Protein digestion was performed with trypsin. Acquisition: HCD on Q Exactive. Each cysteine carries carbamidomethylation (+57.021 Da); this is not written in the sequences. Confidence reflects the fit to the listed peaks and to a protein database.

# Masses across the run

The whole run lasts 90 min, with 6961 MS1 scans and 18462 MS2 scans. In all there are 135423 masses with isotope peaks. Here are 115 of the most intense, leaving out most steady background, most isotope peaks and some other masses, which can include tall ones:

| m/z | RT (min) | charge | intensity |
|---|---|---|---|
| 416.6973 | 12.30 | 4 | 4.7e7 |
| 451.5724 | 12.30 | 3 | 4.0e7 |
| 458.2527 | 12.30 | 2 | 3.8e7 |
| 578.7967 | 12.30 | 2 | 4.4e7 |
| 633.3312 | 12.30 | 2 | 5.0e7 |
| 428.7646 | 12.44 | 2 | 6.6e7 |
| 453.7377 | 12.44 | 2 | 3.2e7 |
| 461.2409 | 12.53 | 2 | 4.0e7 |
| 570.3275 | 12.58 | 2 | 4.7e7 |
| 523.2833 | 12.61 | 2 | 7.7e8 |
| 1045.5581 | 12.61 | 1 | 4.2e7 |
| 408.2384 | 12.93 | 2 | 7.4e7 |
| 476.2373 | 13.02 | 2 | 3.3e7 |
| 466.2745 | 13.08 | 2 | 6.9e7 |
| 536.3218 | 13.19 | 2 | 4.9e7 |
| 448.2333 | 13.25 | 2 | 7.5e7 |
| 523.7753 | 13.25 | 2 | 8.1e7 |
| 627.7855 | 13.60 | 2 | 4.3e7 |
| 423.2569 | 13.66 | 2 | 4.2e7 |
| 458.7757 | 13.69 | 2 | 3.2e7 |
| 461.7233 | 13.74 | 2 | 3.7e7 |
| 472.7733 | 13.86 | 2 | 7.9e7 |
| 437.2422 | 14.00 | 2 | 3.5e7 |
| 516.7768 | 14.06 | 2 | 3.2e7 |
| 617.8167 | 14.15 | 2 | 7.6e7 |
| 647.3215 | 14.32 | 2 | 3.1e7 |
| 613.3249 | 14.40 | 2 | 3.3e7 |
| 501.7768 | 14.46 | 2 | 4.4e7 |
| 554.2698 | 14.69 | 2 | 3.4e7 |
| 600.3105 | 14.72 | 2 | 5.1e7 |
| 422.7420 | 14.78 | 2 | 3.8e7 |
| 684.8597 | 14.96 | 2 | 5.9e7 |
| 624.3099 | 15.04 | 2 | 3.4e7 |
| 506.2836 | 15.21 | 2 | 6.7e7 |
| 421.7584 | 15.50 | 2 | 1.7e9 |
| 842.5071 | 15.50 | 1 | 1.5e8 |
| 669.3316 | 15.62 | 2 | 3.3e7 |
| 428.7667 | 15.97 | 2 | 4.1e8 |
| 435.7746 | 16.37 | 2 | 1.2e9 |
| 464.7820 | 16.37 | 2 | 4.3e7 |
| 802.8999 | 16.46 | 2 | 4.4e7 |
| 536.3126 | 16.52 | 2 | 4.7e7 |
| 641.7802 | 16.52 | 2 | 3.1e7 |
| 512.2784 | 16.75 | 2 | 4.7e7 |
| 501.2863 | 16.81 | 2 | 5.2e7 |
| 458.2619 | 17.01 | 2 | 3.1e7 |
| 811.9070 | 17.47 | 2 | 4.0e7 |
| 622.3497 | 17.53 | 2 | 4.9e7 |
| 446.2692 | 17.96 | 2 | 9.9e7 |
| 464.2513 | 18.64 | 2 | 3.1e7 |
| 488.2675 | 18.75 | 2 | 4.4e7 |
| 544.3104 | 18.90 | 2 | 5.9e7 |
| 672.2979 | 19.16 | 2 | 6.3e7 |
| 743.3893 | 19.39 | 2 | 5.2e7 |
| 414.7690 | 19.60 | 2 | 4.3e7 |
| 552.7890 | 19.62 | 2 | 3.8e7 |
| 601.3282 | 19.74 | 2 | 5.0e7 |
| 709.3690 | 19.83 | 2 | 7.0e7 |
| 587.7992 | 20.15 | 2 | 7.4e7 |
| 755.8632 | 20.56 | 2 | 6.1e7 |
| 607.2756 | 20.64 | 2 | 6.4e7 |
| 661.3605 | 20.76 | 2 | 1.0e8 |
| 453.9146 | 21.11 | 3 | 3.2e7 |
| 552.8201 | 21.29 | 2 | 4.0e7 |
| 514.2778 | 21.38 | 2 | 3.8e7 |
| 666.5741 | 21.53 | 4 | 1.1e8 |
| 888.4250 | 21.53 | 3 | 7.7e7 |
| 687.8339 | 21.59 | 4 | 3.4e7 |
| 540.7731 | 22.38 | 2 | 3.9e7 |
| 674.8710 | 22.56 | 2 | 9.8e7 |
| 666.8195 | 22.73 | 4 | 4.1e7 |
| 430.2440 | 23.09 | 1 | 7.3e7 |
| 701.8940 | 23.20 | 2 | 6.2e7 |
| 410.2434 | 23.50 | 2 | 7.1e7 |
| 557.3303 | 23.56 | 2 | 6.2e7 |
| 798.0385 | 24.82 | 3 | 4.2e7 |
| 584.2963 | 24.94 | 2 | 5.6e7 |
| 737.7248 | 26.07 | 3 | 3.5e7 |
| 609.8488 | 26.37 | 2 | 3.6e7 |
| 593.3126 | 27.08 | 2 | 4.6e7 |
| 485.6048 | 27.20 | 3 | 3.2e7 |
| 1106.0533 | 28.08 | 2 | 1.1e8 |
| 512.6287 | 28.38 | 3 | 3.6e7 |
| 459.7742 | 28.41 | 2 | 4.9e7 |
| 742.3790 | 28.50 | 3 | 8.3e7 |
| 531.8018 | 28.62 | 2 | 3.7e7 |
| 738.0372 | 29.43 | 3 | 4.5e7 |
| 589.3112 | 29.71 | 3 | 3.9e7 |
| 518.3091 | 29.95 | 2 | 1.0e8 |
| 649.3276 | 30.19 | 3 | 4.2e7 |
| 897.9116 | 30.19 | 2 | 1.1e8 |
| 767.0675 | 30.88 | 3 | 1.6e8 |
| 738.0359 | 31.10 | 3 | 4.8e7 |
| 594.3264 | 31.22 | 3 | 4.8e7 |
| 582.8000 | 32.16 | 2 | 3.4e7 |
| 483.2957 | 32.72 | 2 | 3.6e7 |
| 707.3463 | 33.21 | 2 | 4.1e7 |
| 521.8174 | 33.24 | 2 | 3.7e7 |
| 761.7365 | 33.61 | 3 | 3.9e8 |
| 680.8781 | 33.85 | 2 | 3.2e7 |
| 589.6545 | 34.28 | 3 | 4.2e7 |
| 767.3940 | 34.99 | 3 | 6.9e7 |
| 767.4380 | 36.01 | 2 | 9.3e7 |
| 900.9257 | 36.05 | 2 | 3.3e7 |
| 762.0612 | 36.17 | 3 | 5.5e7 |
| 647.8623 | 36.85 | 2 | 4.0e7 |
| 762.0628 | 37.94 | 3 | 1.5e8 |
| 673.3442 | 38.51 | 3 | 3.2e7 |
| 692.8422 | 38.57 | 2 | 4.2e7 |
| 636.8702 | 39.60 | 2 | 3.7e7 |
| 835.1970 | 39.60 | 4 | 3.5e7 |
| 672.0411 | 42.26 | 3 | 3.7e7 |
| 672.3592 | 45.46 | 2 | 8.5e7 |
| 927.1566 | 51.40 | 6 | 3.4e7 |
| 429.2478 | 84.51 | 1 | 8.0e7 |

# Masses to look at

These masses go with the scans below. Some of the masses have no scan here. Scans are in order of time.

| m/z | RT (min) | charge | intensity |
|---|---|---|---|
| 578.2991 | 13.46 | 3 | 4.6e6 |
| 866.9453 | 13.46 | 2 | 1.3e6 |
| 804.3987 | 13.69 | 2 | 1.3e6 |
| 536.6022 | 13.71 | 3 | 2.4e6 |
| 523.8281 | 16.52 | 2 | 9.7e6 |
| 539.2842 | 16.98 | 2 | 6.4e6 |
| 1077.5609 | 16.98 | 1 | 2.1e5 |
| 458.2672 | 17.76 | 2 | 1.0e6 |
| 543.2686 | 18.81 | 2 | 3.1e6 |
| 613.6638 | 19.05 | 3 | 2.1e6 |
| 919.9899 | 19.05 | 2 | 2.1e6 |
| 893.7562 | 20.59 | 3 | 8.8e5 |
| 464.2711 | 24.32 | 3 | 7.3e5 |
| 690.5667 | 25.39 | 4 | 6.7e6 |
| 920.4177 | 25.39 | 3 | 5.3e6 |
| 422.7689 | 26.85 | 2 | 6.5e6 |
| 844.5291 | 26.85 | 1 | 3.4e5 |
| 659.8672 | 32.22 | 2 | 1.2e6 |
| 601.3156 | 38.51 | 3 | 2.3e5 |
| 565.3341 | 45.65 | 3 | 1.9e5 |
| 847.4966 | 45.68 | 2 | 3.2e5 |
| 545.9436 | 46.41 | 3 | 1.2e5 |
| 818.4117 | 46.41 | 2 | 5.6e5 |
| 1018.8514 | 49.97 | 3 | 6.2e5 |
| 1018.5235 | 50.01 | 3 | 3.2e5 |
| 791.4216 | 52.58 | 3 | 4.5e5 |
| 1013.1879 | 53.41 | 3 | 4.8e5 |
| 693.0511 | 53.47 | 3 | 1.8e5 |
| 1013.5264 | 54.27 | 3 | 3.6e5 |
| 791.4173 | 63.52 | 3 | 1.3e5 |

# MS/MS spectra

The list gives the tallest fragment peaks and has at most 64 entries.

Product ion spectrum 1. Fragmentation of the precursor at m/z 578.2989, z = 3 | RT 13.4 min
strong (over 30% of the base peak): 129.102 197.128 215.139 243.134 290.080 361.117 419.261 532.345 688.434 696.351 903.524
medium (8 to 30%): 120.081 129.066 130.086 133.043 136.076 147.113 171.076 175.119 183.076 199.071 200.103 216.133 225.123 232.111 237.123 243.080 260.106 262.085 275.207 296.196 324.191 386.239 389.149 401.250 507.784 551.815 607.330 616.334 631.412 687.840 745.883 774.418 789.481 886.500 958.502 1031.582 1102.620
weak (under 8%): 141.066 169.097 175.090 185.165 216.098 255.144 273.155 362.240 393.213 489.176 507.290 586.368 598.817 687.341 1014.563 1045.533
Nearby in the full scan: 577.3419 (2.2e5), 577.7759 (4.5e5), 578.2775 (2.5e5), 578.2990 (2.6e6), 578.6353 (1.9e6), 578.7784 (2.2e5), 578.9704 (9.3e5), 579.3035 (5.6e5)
Proposed peptide: ELVCEAQNTGVIGSKK (probable)
Labelled peaks: 147.113 y1, 275.207 y2, 362.240 y3, 419.261 y4, 532.345 y5, 631.412 y6, 688.434 y7, 789.481 y8, 903.524 y9, 1031.582 y10, 1102.620 y11, 551.815 y11 2+, 616.334 y12 2+, 696.351 y13 2+, 745.883 y14 2+, 243.134 b2, 129.102 y1-H2O, 130.086 y1-NH3, 401.250 y4-H2O, 386.239 y8-H2O 2+, 886.500 y9-NH3, 1014.563 y10-NH3, 507.290 y10-H2O 2+, 507.784 y10-NH3 2+, 607.330 y12-H2O 2+, 687.341 y13-H2O 2+, 687.840 y13-NH3 2+, 225.123 b2-H2O, 324.191 b3-H2O, 215.139 a2, 200.103 int. AQ, 216.098 int. NT, 216.133 int. SK, 232.111 int. VC-CO, 255.144 int. GSK-H2O, 260.106 int. VC, 262.085 int. CE-CO, 273.155 int. GSK, 290.080 int. CE, 361.117 int. CEA, 389.149 int. VCE, 489.176 int. CEAQ, 133.043 Imm-C(cam)

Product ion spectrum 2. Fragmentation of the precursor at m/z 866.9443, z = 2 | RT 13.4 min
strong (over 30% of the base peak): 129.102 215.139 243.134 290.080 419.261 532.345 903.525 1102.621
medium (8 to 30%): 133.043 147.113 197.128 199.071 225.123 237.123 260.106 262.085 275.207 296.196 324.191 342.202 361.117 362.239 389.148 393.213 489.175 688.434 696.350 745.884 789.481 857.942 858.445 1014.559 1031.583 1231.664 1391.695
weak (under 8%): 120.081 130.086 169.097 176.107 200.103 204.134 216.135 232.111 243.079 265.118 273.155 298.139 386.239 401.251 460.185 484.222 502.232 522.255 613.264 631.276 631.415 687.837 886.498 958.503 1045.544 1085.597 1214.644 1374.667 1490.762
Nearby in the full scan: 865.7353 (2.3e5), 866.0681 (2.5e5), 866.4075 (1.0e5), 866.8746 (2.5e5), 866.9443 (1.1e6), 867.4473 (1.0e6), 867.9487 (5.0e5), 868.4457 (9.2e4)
The same neutral mass as scan 1, in a different charge state and at about the same time. Shared peaks include scan 1's y6, y7, y8, y9, y10, y11, y13 2+ and y14 2+.
Proposed peptide: ELVCEAQNTGVIGSKK (probable)
Labelled peaks: 147.113 y1, 275.207 y2, 362.239 y3, 419.261 y4, 532.345 y5, 631.415 y6, 688.434 y7, 789.481 y8, 903.525 y9, 1031.583 y10, 1102.621 y11, 1231.664 y12, 1391.695 y13, 696.350 y13 2+, 1490.762 y14, 745.884 y14 2+, 243.134 b2, 342.202 b3, 502.232 b4, 631.276 b5, 129.102 y1-H2O, 130.086 y1-NH3, 401.251 y4-H2O, 386.239 y8-H2O 2+, 886.498 y9-NH3, 1014.559 y10-NH3, 1085.597 y11-NH3, 1214.644 y12-NH3, 1374.667 y13-NH3, 687.837 y13-NH3 2+, 225.123 b2-H2O, 324.191 b3-H2O, 484.222 b4-H2O, 613.264 b5-H2O, 215.139 a2, 857.942 precursor-H2O 2+, 200.103 int. AQ, 216.135 int. SK, 232.111 int. VC-CO, 260.106 int. VC, 262.085 int. CE-CO, 273.155 int. GSK, 290.080 int. CE, 361.117 int. CEA, 389.148 int. VCE, 460.185 int. VCEA, 489.175 int. CEAQ, 133.043 Imm-C(cam), 858.445 precursor-H2O 2+ 13C

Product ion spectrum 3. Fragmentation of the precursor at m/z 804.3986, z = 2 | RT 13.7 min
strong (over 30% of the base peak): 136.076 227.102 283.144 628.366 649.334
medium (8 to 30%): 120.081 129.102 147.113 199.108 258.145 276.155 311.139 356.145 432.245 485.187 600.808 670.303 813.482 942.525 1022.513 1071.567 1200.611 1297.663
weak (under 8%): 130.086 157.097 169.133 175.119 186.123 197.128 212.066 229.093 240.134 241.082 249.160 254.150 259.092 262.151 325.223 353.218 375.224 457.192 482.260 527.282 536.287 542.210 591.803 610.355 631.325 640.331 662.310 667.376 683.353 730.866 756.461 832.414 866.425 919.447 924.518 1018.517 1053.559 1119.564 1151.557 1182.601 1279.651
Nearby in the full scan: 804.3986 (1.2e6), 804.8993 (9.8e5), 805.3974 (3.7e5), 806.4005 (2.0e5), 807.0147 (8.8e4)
Proposed peptide: FYPEEEGKPVGVEK (probable)
Labelled peaks: 147.113 y1, 276.155 y2, 375.224 y3, 432.245 y4, 628.366 y6, 756.461 y7, 813.482 y8, 942.525 y9, 1071.567 y10, 536.287 y10 2+, 1200.611 y11, 600.808 y11 2+, 1297.663 y12, 649.334 y12 2+, 730.866 y13 2+, 311.139 b2, 129.102 y1-H2O, 130.086 y1-NH3, 258.145 y2-H2O, 610.355 y6-H2O, 924.518 y9-H2O, 1053.559 y10-H2O, 527.282 y10-H2O 2+, 1182.601 y11-H2O, 591.803 y11-H2O 2+, 1279.651 y12-H2O, 640.331 y12-H2O 2+, 283.144 a2, 157.097 int. VG, 169.133 int. PV-CO, 186.123 int. GK, 197.128 int. PV, 199.108 int. PE-CO, 227.102 int. PE, 241.082 int. EE-H2O, 254.150 int. PVG, 259.092 int. EE, 325.223 int. KPV, 353.218 int. PVGV, 356.145 int. PEE, 482.260 int. PVGVE, 485.187 int. PEEE, 542.210 int. PEEEG, 670.303 int. PEEEGK, 120.081 Imm-F, 136.076 Imm-Y

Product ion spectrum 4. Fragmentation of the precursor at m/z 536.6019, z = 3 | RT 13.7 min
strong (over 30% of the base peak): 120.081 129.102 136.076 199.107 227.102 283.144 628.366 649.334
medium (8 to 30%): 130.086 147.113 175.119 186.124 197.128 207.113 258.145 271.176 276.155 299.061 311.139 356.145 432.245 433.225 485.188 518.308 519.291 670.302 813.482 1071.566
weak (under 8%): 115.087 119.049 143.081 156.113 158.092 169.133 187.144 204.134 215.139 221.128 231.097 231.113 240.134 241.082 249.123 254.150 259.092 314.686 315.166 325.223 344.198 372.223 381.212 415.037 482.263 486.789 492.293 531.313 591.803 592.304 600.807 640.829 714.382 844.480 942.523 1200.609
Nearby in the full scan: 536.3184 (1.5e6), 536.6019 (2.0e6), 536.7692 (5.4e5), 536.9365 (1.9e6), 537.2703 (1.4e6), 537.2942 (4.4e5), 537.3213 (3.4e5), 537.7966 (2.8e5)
Same neutral mass as scan 3, in a different charge state and at about the same time. Shared peaks include that scan's y4, y6, y8, y9, y10, y11, y11 2+ and y12 2+.
Proposed peptide: FYPEEEGKPVGVEK (confident)
Labelled peaks: 147.113 y1, 276.155 y2, 432.245 y4, 531.313 y5, 628.366 y6, 314.686 y6 2+, 813.482 y8, 942.523 y9, 1071.566 y10, 1200.609 y11, 600.807 y11 2+, 649.334 y12 2+, 433.225 y12 3+, 311.139 b2, 129.102 y1-H2O, 130.086 y1-NH3, 258.145 y2-H2O, 591.803 y11-H2O 2+, 283.144 a2, 169.133 int. PV-CO, 186.124 int. GK, 197.128 int. PV, 199.107 int. PE-CO, 227.102 int. PE, 231.097 int. EE-CO, 241.082 int. EE-H2O, 254.150 int. PVG, 259.092 int. EE, 315.166 int. EGK, 325.223 int. KPV, 356.145 int. PEE, 482.263 int. PVGVE, 485.188 int. PEEE, 670.302 int. PEEEGK, 120.081 Imm-F, 136.076 Imm-Y, 592.304 y11-H2O 2+ 13C

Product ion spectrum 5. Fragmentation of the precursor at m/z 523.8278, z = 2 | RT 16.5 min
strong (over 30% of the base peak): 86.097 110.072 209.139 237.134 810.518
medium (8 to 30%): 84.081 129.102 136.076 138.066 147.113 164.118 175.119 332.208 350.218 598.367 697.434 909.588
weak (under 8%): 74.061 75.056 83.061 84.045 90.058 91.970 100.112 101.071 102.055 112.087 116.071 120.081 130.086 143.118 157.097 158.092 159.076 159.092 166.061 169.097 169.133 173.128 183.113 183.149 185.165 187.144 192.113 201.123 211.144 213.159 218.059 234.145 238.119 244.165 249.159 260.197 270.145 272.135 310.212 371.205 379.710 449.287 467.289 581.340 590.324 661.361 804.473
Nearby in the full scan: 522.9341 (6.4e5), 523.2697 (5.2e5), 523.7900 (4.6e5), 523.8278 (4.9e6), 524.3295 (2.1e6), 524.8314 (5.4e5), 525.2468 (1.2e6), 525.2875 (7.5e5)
Proposed peptide: HVIVPLVNR (confident)
Labelled peaks: 175.119 y1, 598.367 y5, 697.434 y6, 810.518 y7, 909.588 y8, 237.134 b2, 350.218 b3, 449.287 b4, 158.092 y1-NH3, 272.135 y2-NH3, 371.205 y3-NH3, 581.340 y5-NH3, 332.208 b3-H2O, 209.139 a2, 183.149 int. PL-CO, 185.165 int. VI-CO, 211.144 int. PL, 213.159 int. VI, 310.212 int. IVP, 86.097 Imm-L/I, 110.072 Imm-H, 112.087 Imm-R-NH3

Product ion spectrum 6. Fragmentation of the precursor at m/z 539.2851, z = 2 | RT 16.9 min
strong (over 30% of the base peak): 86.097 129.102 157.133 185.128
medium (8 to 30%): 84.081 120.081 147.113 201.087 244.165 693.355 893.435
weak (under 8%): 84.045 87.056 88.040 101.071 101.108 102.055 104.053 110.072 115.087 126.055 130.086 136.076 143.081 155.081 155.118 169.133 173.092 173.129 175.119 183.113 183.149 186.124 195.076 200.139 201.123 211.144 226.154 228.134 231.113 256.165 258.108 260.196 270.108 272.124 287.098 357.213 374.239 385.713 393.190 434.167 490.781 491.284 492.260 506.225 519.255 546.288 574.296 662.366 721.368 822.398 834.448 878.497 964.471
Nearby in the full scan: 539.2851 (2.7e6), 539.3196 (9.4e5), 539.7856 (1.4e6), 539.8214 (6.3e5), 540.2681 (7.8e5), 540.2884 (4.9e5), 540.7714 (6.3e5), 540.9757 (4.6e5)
Proposed peptide: IAAEFGDNIK (confident)
Labelled peaks: 147.113 y1, 260.196 y2, 374.239 y3, 546.288 y5, 693.355 y6, 822.398 y7, 893.435 y8, 964.471 y9, 185.128 b2, 256.165 b3, 129.102 y1-H2O, 130.086 y1-NH3, 357.213 y3-NH3, 157.133 a2, 115.087 int. AA-CO, 143.081 int. AA, 173.092 int. AE-CO, 200.139 int. NI-CO, 201.087 int. AE, 228.134 int. NI, 272.124 int. AAE, 287.098 int. GDN, 434.167 int. FGDN, 84.045 Imm-E-H2O, 84.081 Imm-K-NH3, 86.097 Imm-L/I, 87.056 Imm-N, 88.040 Imm-D, 101.108 Imm-K, 102.055 Imm-E, 120.081 Imm-F

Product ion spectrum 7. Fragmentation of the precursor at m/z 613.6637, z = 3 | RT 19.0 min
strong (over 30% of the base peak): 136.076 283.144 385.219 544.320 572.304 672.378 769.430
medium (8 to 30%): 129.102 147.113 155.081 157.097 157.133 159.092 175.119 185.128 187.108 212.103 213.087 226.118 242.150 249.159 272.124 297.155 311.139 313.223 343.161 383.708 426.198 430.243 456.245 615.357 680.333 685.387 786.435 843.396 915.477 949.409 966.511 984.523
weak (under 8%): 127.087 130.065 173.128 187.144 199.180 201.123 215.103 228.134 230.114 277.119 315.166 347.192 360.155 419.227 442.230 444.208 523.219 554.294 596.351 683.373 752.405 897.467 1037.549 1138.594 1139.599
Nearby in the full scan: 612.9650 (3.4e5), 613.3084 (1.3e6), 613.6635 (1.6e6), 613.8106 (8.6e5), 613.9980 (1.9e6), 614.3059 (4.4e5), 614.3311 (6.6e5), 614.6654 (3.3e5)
Proposed peptide: IAGVDVQTAGGTPGAGAQIR (confident)
Labelled peaks: 175.119 y1, 544.320 y5, 615.357 y6, 672.378 y7, 769.430 y8, 385.219 y8 2+, 984.523 y11, 185.128 b2, 242.150 b3, 456.245 b5, 683.373 b7, 752.405 y8-NH3, 966.511 y11-H2O, 1037.549 y12-H2O, 1138.594 y13-H2O, 157.133 a2, 127.087 int. PG-CO, 129.102 int. GV-CO, 155.081 int. PG, 157.097 int. GV, 187.108 int. VD-CO, 212.103 int. QT-H2O, 215.103 int. VD, 226.118 int. PGA, 228.134 int. VQ, 230.114 int. QT, 272.124 int. GVD, 343.161 int. DVQ, 442.230 int. VDVQ, 444.208 int. DVQT, 1139.599 y13-H2O 13C

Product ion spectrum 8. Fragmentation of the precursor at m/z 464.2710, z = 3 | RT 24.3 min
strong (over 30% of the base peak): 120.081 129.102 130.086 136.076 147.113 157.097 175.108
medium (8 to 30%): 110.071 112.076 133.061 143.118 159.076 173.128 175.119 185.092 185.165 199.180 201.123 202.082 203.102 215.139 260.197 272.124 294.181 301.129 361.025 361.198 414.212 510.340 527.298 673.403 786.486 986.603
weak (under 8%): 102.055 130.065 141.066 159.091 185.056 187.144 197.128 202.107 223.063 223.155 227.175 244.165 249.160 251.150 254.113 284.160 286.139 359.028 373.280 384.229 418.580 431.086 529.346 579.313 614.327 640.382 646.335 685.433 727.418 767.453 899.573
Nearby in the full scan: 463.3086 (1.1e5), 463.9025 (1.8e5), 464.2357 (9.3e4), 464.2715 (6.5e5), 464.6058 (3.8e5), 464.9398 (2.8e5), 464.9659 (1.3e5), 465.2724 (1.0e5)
Proposed peptide: TTTTSLIYHIIK (confident)
Labelled peaks: 147.113 y1, 260.197 y2, 373.280 y3, 187.144 y3 2+, 510.340 y4, 673.403 y5, 786.486 y6, 899.573 y7, 986.603 y8, 203.102 b2, 129.102 y1-H2O, 130.086 y1-NH3, 185.092 b2-H2O, 286.139 b3-H2O, 175.108 a2, 173.128 int. SL-CO, 199.180 int. LI-CO, 201.123 int. SL, 223.155 int. HI-CO, 227.175 int. LI, 251.150 int. HI, 301.129 int. YH, 414.212 int. IYH, 527.298 int. LIYH, 110.071 Imm-H, 136.076 Imm-Y

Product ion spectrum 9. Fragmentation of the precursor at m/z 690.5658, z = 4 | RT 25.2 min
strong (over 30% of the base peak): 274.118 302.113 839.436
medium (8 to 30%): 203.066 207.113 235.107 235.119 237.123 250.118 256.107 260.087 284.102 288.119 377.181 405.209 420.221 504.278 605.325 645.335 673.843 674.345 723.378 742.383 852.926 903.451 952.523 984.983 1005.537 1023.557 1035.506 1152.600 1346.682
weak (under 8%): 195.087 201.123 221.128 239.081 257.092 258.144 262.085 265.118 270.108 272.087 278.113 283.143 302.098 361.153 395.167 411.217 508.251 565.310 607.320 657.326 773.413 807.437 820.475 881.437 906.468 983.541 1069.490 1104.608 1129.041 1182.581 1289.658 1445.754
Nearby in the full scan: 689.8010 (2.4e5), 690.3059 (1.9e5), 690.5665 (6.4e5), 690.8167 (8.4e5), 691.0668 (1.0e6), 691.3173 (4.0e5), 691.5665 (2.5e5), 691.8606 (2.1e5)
Proposed peptide: DWSDGETYTCVVGHEALPHTVTER (confident)
Labelled peaks: 405.209 y3, 504.278 y4, 605.325 y5, 742.383 y6, 839.436 y7, 420.221 y7 2+, 952.523 y8, 1023.557 y9, 1152.600 y10, 1289.658 y11, 645.335 y11 2+, 1346.682 y12, 673.843 y12 2+, 1445.754 y13, 723.378 y13 2+, 852.926 y15 2+, 903.451 y16 2+, 984.983 y17 2+, 1035.506 y18 2+, 302.113 b2, 411.217 y7-H2O 2+, 284.102 b2-H2O, 274.118 a2, 361.153 a3, 195.087 int. GH, 201.123 int. TV, 203.066 int. SD, 235.119 int. PH, 237.123 int. TY-CO, 260.087 int. SDG, 262.085 int. TC, 265.118 int. TY, 270.108 int. GET-H2O, 288.119 int. GET, 302.098 int. DGE, 395.167 int. GHEA, 674.345 y12 2+ 13C

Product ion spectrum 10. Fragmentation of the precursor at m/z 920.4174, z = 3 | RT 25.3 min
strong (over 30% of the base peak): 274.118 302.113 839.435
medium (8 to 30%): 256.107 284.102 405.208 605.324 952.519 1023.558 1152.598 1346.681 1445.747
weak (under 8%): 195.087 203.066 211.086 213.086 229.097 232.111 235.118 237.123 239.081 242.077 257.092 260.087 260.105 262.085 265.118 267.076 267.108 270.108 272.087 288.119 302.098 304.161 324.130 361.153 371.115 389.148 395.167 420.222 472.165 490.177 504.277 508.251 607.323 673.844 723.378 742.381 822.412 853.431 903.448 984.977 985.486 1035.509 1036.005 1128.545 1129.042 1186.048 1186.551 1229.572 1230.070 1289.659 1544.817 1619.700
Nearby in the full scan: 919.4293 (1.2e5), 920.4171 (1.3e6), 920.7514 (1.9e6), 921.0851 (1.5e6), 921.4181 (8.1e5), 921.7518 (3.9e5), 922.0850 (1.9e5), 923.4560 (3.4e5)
The same neutral mass as scan 9, at another charge and at about the same time. Recurring here: scan 9's y11, y12, y12 2+, y13, y13 2+, y16 2+, y17 2+ and y18 2+.
Proposed peptide: DWSDGETYTCVVGHEALPHTVTER (confident)
Labelled peaks: 304.161 y2, 405.208 y3, 504.277 y4, 605.324 y5, 742.381 y6, 839.435 y7, 420.222 y7 2+, 952.519 y8, 1023.558 y9, 1152.598 y10, 1289.659 y11, 1346.681 y12, 673.844 y12 2+, 1445.747 y13, 723.378 y13 2+, 1544.817 y14, 903.448 y16 2+, 984.977 y17 2+, 1035.509 y18 2+, 1128.545 y20 2+, 1186.048 y21 2+, 1229.572 y22 2+, 302.113 b2, 389.148 b3, 822.412 y7-NH3, 284.102 b2-H2O, 274.118 a2, 361.153 a3, 195.087 int. GH, 203.066 int. SD, 232.111 int. CV-CO, 235.118 int. PH, 237.123 int. TY-CO, 242.077 int. SDG-H2O, 260.087 int. SDG, 260.105 int. CV, 262.085 int. TC, 265.118 int. TY, 267.108 int. HE, 270.108 int. GET-H2O, 288.119 int. GET, 302.098 int. DGE, 324.130 int. GHE, 395.167 int. GHEA, 985.486 y17 2+ 13C, 1036.005 y18 2+ 13C, 1129.042 y20 2+ 13C, 1186.551 y21 2+ 13C, 1230.070 y22 2+ 13C

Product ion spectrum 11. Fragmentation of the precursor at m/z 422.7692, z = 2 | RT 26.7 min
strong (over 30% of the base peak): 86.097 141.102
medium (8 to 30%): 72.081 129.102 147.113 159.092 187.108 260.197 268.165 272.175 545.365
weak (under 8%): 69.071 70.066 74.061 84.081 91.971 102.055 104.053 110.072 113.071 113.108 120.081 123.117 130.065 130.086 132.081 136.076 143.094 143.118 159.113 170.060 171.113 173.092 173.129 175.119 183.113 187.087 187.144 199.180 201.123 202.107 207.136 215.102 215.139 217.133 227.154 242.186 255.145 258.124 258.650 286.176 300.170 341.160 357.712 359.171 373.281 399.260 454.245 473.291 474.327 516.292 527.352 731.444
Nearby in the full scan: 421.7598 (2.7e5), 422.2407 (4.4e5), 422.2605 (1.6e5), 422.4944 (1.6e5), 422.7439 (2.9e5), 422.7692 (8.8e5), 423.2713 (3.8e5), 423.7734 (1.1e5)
Proposed peptide: LWATILK (probable)
Labelled peaks: 147.113 y1, 260.197 y2, 373.281 y3, 474.327 y4, 545.365 y5, 731.444 y6, 300.170 b2, 129.102 y1-H2O, 130.086 y1-NH3, 242.186 y2-H2O, 527.352 y5-H2O, 357.712 y6-NH3 2+, 454.245 b4-H2O, 272.175 a2, 173.092 int. AT, 187.144 int. TI-CO, 215.139 int. TI, 258.124 int. WA, 268.165 int. ATI-H2O, 286.176 int. ATI, 341.160 int. WAT-H2O, 359.171 int. WAT, 399.260 int. ATIL, 74.061 Imm-T, 84.081 Imm-K-NH3, 86.097 Imm-L/I, 159.092 Imm-W

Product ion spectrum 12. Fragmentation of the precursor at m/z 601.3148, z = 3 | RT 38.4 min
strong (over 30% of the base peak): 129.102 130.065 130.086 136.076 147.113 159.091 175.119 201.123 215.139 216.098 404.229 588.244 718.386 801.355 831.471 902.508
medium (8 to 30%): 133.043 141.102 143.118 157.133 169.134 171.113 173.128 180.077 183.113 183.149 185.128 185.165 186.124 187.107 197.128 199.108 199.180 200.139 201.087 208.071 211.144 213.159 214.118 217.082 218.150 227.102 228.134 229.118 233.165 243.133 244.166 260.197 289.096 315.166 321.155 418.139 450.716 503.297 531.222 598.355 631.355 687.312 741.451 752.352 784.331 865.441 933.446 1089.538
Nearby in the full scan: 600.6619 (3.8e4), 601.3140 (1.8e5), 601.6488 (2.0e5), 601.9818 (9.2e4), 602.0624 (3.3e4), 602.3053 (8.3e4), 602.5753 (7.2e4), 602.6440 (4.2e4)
Proposed peptide: none found

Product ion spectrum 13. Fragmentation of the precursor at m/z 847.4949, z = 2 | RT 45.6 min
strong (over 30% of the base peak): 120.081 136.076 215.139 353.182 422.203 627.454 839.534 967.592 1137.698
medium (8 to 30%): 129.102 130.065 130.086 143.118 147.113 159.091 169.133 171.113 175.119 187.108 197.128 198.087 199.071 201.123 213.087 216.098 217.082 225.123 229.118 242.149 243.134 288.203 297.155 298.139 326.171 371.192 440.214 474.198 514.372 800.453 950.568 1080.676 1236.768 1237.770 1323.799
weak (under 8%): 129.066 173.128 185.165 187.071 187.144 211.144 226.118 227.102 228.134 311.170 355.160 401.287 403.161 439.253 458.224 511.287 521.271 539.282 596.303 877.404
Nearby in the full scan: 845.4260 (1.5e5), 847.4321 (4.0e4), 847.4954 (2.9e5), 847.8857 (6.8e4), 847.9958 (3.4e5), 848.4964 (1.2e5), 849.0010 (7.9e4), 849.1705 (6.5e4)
Proposed peptide: ELQSVGIQPDILILR (confident)
Labelled peaks: 175.119 y1, 288.203 y2, 401.287 y3, 514.372 y4, 627.454 y5, 839.534 y7, 967.592 y8, 1080.676 y9, 1137.698 y10, 1236.768 y11, 1323.799 y12, 243.134 b2, 371.192 b3, 458.224 b4, 950.568 y8-NH3, 225.123 b2-H2O, 353.182 b3-H2O, 440.214 b4-H2O, 539.282 b5-H2O, 596.303 b6-H2O, 215.139 a2, 143.118 int. GI-CO, 171.113 int. GI, 187.108 int. SV, 198.087 int. QS-H2O, 201.123 int. DI-CO, 213.087 int. PD, 216.098 int. QS, 226.118 int. QP, 229.118 int. DI, 242.149 int. LQ, 326.171 int. PDI, 439.253 int. PDIL, 1237.770 y11 13C

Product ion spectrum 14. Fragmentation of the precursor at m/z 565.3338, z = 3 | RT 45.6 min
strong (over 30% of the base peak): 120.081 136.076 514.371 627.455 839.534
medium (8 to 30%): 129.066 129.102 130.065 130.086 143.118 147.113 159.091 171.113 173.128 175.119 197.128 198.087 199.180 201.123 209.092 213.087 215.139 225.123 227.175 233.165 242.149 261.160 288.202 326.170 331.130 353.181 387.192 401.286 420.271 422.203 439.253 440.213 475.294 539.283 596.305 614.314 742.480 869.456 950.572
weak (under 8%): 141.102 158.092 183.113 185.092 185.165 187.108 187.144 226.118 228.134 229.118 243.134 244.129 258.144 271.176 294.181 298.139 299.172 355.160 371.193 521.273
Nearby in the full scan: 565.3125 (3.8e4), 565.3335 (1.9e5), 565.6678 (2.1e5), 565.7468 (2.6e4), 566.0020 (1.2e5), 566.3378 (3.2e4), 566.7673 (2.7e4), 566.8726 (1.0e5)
Same neutral mass as scan 13, at another charge and at about the same time. Recurring here: that scan's b2, b3, y1, y2, y3, y4, y5 and y7.
Proposed peptide: ELQSVGIQPDILILR (confident)
Labelled peaks: 175.119 y1, 288.202 y2, 401.286 y3, 514.371 y4, 627.455 y5, 742.480 y6, 839.534 y7, 420.271 y7 2+, 243.134 b2, 371.193 b3, 614.314 b6, 158.092 y1-NH3, 271.176 y2-NH3, 950.572 y8-NH3, 475.294 y8-H2O 2+, 225.123 b2-H2O, 353.181 b3-H2O, 440.213 b4-H2O, 539.283 b5-H2O, 596.305 b6-H2O, 215.139 a2, 143.118 int. GI-CO, 171.113 int. GI, 185.092 int. PD-CO, 187.108 int. SV, 199.180 int. IL-CO, 201.123 int. DI-CO, 213.087 int. PD, 226.118 int. QP, 227.175 int. IL, 229.118 int. DI, 242.149 int. LQ, 244.129 int. SVG, 299.172 int. GIQ, 326.170 int. PDI, 439.253 int. PDIL

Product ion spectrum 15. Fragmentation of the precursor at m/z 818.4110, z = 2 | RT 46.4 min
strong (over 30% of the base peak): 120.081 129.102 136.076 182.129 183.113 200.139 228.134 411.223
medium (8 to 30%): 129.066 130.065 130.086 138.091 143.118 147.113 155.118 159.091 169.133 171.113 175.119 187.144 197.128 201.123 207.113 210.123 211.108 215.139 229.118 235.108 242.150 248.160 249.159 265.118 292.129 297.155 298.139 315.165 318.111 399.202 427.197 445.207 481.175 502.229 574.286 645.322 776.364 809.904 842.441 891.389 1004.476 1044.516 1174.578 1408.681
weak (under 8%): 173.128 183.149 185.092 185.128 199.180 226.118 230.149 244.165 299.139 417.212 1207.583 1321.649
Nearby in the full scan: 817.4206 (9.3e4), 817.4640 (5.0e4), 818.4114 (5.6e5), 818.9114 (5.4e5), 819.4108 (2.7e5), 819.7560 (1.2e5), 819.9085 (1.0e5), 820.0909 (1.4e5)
Proposed peptide: QVSFGLLDMAYYTK (confident)
Labelled peaks: 147.113 y1, 248.160 y2, 411.223 y3, 574.286 y4, 645.322 y5, 776.364 y6, 891.389 y7, 1004.476 y8, 1174.578 y10, 1321.649 y11, 1408.681 y12, 228.134 b2, 315.165 b3, 129.102 y1-H2O, 130.086 y1-NH3, 230.149 y2-H2O, 210.123 b2-H2O, 211.108 b2-NH3, 297.155 b3-H2O, 298.139 b3-NH3, 445.207 b4-NH3, 502.229 b5-NH3, 842.441 b8-H2O, 1044.516 b10-H2O, 1207.583 b11-H2O, 200.139 a2, 143.118 int. GL-CO, 171.113 int. GL, 201.123 int. LD-CO, 207.113 int. SF-CO, 229.118 int. LD, 235.108 int. SF, 265.118 int. YT, 292.129 int. SFG, 318.111 int. DMA, 481.175 int. DMAY, 120.081 Imm-F, 136.076 Imm-Y

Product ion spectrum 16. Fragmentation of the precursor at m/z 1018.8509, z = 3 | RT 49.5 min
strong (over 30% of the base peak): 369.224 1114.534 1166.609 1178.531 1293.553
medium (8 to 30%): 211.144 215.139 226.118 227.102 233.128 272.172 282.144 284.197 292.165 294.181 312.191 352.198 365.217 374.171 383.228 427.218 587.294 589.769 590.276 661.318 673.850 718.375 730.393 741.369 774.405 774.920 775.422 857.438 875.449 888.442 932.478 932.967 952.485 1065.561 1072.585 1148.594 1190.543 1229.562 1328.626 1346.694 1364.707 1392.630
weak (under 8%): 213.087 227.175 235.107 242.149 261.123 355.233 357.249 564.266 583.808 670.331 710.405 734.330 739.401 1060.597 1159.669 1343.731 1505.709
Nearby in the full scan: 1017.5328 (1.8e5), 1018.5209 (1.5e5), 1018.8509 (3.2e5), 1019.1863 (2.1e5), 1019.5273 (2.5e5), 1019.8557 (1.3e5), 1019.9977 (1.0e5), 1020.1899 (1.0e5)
Proposed peptide: KYPLTDYALTPTIAIVDPEFAM(ox)SMPPR via the M+1 peak (confident)
Labelled peaks: 272.172 y2, 369.224 y3, 587.294 y5, 734.330 y6, 1178.531 y10, 589.769 y10 2+, 1293.553 y11, 1392.630 y12, 1505.709 y13, 292.165 b2, 718.375 b6, 952.485 b8, 1065.561 b9, 1166.609 b10, 583.808 b10 2+, 1364.707 b12, 739.401 b13 2+, 774.920 b14 2+, 352.198 y3-NH3, 670.331 y6-CH4SO, 741.369 y7-CH4SO, 888.442 y8-CH4SO, 1114.534 y10-CH4SO, 1229.562 y11-CH4SO, 1328.626 y12-CH4SO, 1148.594 b10-H2O, 1346.694 b12-H2O, 673.850 b12-H2O 2+, 730.393 b13-H2O 2+, 211.144 int. PL, 213.087 int. DP, 215.139 int. LT, 227.102 int. PE, 233.128 int. YP-CO, 235.107 int. YA, 261.123 int. YP, 284.197 int. AIV, 294.181 int. PLT-H2O, 312.191 int. PLT, 374.171 int. PEF, 383.228 int. ALTP, 427.218 int. PLTD, 661.318 int. PLTDYA, 590.276 y10 2+ 13C, 775.422 b14 2+ 13C

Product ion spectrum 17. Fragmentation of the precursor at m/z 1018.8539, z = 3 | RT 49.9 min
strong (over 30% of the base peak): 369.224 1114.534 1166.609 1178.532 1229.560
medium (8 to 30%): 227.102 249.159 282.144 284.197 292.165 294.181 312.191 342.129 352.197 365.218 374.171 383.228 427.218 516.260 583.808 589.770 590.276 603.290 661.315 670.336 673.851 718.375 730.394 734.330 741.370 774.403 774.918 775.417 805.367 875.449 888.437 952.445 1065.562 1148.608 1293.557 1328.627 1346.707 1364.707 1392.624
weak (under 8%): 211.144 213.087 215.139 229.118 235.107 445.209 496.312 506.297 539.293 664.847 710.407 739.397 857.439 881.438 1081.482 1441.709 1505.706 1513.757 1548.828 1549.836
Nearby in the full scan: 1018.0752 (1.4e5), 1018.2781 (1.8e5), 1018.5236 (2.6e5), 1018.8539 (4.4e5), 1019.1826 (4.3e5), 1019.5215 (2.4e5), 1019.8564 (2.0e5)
Proposed peptide: KYPLTDYALTPTIAIVDPEFAMSM(ox)PPR via the M+1 peak (confident)
Labelled peaks: 369.224 y3, 516.260 y4, 603.290 y5, 734.330 y6, 805.367 y7, 952.445 y8, 1081.482 y9, 1178.532 y10, 589.770 y10 2+, 1293.557 y11, 1392.624 y12, 1505.706 y13, 292.165 b2, 718.375 b6, 881.438 b7, 1065.562 b9, 1166.609 b10, 583.808 b10 2+, 1364.707 b12, 739.397 b13 2+, 1548.828 b14, 774.918 b14 2+, 352.197 y3-NH3, 539.293 y5-CH4SO, 670.336 y6-CH4SO, 741.370 y7-CH4SO, 888.437 y8-CH4SO, 1114.534 y10-CH4SO, 1229.560 y11-CH4SO, 1328.627 y12-CH4SO, 1441.709 y13-CH4SO, 1346.707 b12-H2O, 673.851 b12-H2O 2+, 730.394 b13-H2O 2+, 211.144 int. PL, 213.087 int. DP, 215.139 int. LT, 227.102 int. PE, 235.107 int. YA, 284.197 int. AIV, 294.181 int. PLT-H2O, 312.191 int. PLT, 342.129 int. DPE, 374.171 int. PEF, 383.228 int. ALTP, 427.218 int. PLTD, 445.209 int. PEFA, 496.312 int. PTIAI, 661.315 int. PLTDYA, 590.276 y10 2+ 13C, 775.417 b14 2+ 13C, 1549.836 b14 13C

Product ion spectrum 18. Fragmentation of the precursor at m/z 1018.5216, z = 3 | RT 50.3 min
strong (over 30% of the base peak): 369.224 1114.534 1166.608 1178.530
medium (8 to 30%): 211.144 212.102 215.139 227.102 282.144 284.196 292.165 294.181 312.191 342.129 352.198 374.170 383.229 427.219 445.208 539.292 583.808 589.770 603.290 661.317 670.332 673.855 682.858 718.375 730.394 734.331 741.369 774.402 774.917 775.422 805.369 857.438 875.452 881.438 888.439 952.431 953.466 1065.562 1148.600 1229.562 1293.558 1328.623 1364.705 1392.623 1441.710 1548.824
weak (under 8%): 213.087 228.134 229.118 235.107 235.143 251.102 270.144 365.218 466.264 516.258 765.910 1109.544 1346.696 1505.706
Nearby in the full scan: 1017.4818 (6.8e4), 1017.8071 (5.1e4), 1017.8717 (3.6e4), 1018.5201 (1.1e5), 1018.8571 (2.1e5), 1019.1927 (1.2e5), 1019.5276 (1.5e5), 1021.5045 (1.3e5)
Proposed peptide: KYPLTDYALTPTIAIVDPEFAMSM(ox)PPR (confident)
Labelled peaks: 369.224 y3, 516.258 y4, 603.290 y5, 734.331 y6, 805.369 y7, 952.431 y8, 1178.530 y10, 589.770 y10 2+, 1293.558 y11, 1392.623 y12, 1505.706 y13, 292.165 b2, 718.375 b6, 881.438 b7, 1065.562 b9, 1166.608 b10, 583.808 b10 2+, 1364.705 b12, 682.858 b12 2+, 1548.824 b14, 774.917 b14 2+, 352.198 y3-NH3, 539.292 y5-CH4SO, 670.332 y6-CH4SO, 741.369 y7-CH4SO, 888.439 y8-CH4SO, 1114.534 y10-CH4SO, 1229.562 y11-CH4SO, 1328.623 y12-CH4SO, 1441.710 y13-CH4SO, 1148.600 b10-H2O, 1346.696 b12-H2O, 673.855 b12-H2O 2+, 730.394 b13-H2O 2+, 765.910 b14-H2O 2+, 211.144 int. PL, 213.087 int. DP, 215.139 int. LT, 227.102 int. PE, 235.107 int. YA, 284.196 int. AIV, 294.181 int. PLT-H2O, 312.191 int. PLT, 342.129 int. DPE, 374.170 int. PEF, 383.229 int. ALTP, 427.219 int. PLTD, 445.208 int. PEFA, 661.317 int. PLTDYA, 775.422 b14 2+ 13C

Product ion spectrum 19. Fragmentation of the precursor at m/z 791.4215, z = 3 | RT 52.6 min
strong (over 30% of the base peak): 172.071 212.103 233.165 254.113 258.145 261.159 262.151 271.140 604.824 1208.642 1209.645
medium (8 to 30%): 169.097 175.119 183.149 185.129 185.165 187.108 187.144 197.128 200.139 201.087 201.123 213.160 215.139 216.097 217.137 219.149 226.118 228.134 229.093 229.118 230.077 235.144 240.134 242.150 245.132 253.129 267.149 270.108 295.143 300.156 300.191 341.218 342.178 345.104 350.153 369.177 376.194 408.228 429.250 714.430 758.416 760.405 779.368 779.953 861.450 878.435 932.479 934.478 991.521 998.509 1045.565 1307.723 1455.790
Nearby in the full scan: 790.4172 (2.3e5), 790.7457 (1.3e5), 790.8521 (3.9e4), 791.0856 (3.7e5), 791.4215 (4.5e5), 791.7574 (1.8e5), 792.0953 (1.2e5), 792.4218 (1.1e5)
Proposed peptide: NGVEASVLFFVPLHTWAEVQK via the M+1 peak (probable)
Labelled peaks: 760.405 y6, 861.450 y7, 998.509 y8, 1208.642 y10, 604.824 y10 2+, 1307.723 y11, 172.071 b2, 271.140 b3, 258.145 y2-NH3, 253.129 b3-H2O, 254.113 b3-NH3, 300.156 int. VEA, 300.191 int. SVL, 408.228 int. LFF, 1209.645 y10 13C

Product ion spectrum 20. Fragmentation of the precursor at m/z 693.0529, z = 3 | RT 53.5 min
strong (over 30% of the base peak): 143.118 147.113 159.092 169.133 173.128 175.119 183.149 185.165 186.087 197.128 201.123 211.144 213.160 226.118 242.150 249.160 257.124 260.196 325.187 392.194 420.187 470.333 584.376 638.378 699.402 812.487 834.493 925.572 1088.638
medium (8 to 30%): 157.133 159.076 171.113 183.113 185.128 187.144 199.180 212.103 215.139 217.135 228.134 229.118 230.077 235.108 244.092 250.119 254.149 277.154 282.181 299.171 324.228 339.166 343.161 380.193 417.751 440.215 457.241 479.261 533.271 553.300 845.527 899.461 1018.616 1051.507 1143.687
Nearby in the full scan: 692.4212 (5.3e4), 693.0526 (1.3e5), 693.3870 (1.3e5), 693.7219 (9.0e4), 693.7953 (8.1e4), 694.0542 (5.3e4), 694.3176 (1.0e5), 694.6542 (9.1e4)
Proposed peptide: AANYLSAGQLYLLDNPLLK (confident)
Labelled peaks: 147.113 y1, 260.196 y2, 187.144 y3 2+, 470.333 y4, 584.376 y5, 699.402 y6, 812.487 y7, 925.572 y8, 1088.638 y9, 257.124 b3, 420.187 b4, 533.271 b5, 392.194 a4, 299.171 int. GQL, 324.228 int. PLL, 325.187 int. NPL, 343.161 int. LDN, 440.215 int. LDNP

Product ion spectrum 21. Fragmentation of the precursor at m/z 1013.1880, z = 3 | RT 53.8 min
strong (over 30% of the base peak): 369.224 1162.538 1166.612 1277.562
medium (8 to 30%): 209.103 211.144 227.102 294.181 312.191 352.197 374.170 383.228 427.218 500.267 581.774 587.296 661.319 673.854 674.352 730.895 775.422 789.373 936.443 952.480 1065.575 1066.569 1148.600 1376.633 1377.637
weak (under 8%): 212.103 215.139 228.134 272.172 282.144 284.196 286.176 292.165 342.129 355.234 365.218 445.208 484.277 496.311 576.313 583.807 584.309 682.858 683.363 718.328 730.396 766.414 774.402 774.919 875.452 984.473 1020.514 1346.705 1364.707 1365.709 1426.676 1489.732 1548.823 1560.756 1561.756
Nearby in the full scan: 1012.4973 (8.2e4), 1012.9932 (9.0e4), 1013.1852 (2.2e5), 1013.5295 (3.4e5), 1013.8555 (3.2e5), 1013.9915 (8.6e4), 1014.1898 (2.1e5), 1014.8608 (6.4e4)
Relative to scan 18, this peptide measures about 16.00 Da lighter. The peaks in common include that scan's b2, b10, b10 2+, b12, b12 2+, b14, b14 2+ and y3. Shifted by that mass: scan 18's y4 to 500.267, y5 to 587.296, y7 to 789.373, y8 to 936.443, y10 to 1162.538.
Proposed peptide: KYPLTDYALTPTIAIVDPEFAMSMPPR (confident)
Labelled peaks: 272.172 y2, 369.224 y3, 500.267 y4, 587.296 y5, 789.373 y7, 936.443 y8, 1162.538 y10, 581.774 y10 2+, 1277.562 y11, 1376.633 y12, 1560.756 y14, 292.165 b2, 952.480 b8, 1166.612 b10, 583.807 b10 2+, 1364.707 b12, 682.858 b12 2+, 1548.823 b14, 774.919 b14 2+, 352.197 y3-NH3, 1148.600 b10-H2O, 1346.705 b12-H2O, 673.854 b12-H2O 2+, 730.396 b13-H2O 2+, 211.144 int. PL, 215.139 int. LT, 227.102 int. PE, 284.196 int. AIV, 286.176 int. ALT, 294.181 int. PLT-H2O, 312.191 int. PLT, 342.129 int. DPE, 374.170 int. PEF, 383.228 int. ALTP, 427.218 int. PLTD, 445.208 int. PEFA, 496.311 int. PTIAI, 661.319 int. PLTDYA, 584.309 b10 2+ 13C, 674.352 b12-H2O 2+ 13C, 683.363 b12 2+ 13C, 730.895 b13-H2O 2+ 13C, 775.422 b14 2+ 13C, 1365.709 b12 13C, 1377.637 y12 13C, 1561.756 y14 13C

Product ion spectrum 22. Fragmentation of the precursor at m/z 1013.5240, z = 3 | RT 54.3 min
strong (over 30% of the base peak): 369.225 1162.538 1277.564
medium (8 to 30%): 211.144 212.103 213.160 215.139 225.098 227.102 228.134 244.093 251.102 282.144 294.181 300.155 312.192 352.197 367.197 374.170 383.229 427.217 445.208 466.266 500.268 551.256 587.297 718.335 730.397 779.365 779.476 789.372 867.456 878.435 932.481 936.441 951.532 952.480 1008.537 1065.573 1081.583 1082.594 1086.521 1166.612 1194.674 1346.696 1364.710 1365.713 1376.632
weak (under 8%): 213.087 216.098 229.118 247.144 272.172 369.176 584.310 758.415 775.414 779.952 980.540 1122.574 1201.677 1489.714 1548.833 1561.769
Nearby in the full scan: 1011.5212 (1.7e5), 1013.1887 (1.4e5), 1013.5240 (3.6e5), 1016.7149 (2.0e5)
Proposed peptide: KYPLTDYALTPTIAIVDPEFAMSMPPR via the M+1 peak (confident)
Labelled peaks: 272.172 y2, 369.225 y3, 500.268 y4, 587.297 y5, 718.335 y6, 789.372 y7, 936.441 y8, 1162.538 y10, 1277.564 y11, 1376.632 y12, 1489.714 y13, 952.480 b8, 1065.573 b9, 1166.612 b10, 1364.710 b12, 1548.833 b14, 352.197 y3-NH3, 1346.696 b12-H2O, 730.397 b13-H2O 2+, 211.144 int. PL, 213.087 int. DP, 213.160 int. IV, 215.139 int. LT, 227.102 int. PE, 282.144 int. TPT-H2O, 294.181 int. PLT-H2O, 300.155 int. TPT, 312.192 int. PLT, 374.170 int. PEF, 383.229 int. ALTP, 427.217 int. PLTD, 445.208 int. PEFA, 1365.713 b12 13C

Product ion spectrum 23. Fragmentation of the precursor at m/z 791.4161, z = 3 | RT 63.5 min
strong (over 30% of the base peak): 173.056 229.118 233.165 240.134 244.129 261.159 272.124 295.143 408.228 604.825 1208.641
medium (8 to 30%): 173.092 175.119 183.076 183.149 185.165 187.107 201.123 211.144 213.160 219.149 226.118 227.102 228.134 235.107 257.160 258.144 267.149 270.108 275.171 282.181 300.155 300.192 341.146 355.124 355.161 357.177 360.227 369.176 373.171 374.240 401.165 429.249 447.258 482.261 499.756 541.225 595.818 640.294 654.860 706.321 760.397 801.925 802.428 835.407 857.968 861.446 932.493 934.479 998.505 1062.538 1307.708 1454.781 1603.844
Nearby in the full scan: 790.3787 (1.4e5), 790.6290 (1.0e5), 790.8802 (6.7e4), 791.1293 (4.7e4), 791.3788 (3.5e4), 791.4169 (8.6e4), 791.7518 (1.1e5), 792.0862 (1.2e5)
Proposed peptide: N(deam)GVEASVLFFVPLHTWAEVQK (confident)
Labelled peaks: 275.171 y2, 374.240 y3, 760.397 y6, 861.446 y7, 998.505 y8, 499.756 y8 2+, 1208.641 y10, 604.825 y10 2+, 1307.708 y11, 1454.781 y12, 857.968 y14 2+, 173.056 b2, 272.124 b3, 401.165 b4, 257.160 y2-H2O, 258.144 y2-NH3, 595.818 y10-H2O 2+, 541.225 b6-H2O, 640.294 b7-H2O, 244.129 a3, 373.171 a4, 282.181 int. SVL-H2O, 300.155 int. VEA, 300.192 int. SVL, 357.177 int. EVQ, 360.227 int. VLF, 408.228 int. LFF, 447.258 int. SVLF

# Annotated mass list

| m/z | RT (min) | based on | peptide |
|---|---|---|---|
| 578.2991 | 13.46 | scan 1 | ELVCEAQNTGVIGSKK |
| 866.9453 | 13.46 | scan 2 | ELVCEAQNTGVIGSKK |
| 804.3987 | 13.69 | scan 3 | FYPEEEGKPVGVEK |
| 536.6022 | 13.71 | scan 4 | FYPEEEGKPVGVEK |
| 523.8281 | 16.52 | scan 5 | HVIVPLVNR |
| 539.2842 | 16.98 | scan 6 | IAAEFGDNIK |
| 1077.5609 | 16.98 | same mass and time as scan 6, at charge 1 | IAAEFGDNIK |
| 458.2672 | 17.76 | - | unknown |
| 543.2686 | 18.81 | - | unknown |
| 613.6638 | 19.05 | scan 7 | IAGVDVQTAGGTPGAGAQIR |
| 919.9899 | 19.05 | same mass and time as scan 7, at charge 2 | IAGVDVQTAGGTPGAGAQIR |
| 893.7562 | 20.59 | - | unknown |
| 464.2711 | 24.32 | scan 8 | TTTTSLIYHIIK |
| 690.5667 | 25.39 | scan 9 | DWSDGETYTCVVGHEALPHTVTER |
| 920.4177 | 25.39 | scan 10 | DWSDGETYTCVVGHEALPHTVTER |
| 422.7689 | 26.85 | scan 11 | LWATILK |
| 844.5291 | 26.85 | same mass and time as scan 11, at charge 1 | LWATILK |
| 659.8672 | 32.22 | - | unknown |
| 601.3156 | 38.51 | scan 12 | unknown |
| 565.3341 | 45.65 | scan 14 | ELQSVGIQPDILILR |
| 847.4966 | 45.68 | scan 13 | ELQSVGIQPDILILR |
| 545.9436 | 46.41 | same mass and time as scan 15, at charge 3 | QVSFGLLDMAYYTK |
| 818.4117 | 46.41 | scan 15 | QVSFGLLDMAYYTK |
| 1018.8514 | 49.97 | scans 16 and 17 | KYPLTDYALTPTIAIVDPEFAMSM(ox)PPR via the M+1 peak |
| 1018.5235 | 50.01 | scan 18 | KYPLTDYALTPTIAIVDPEFAMSM(ox)PPR |
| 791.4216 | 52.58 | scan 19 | NGVEASVLFFVPLHTWAEVQK via the M+1 peak |
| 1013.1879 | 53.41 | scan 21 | KYPLTDYALTPTIAIVDPEFAMSMPPR |
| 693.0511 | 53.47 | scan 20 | AANYLSAGQLYLLDNPLLK |
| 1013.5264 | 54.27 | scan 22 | KYPLTDYALTPTIAIVDPEFAMSMPPR via the M+1 peak |
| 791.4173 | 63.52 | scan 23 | N(deam)GVEASVLFFVPLHTWAEVQK |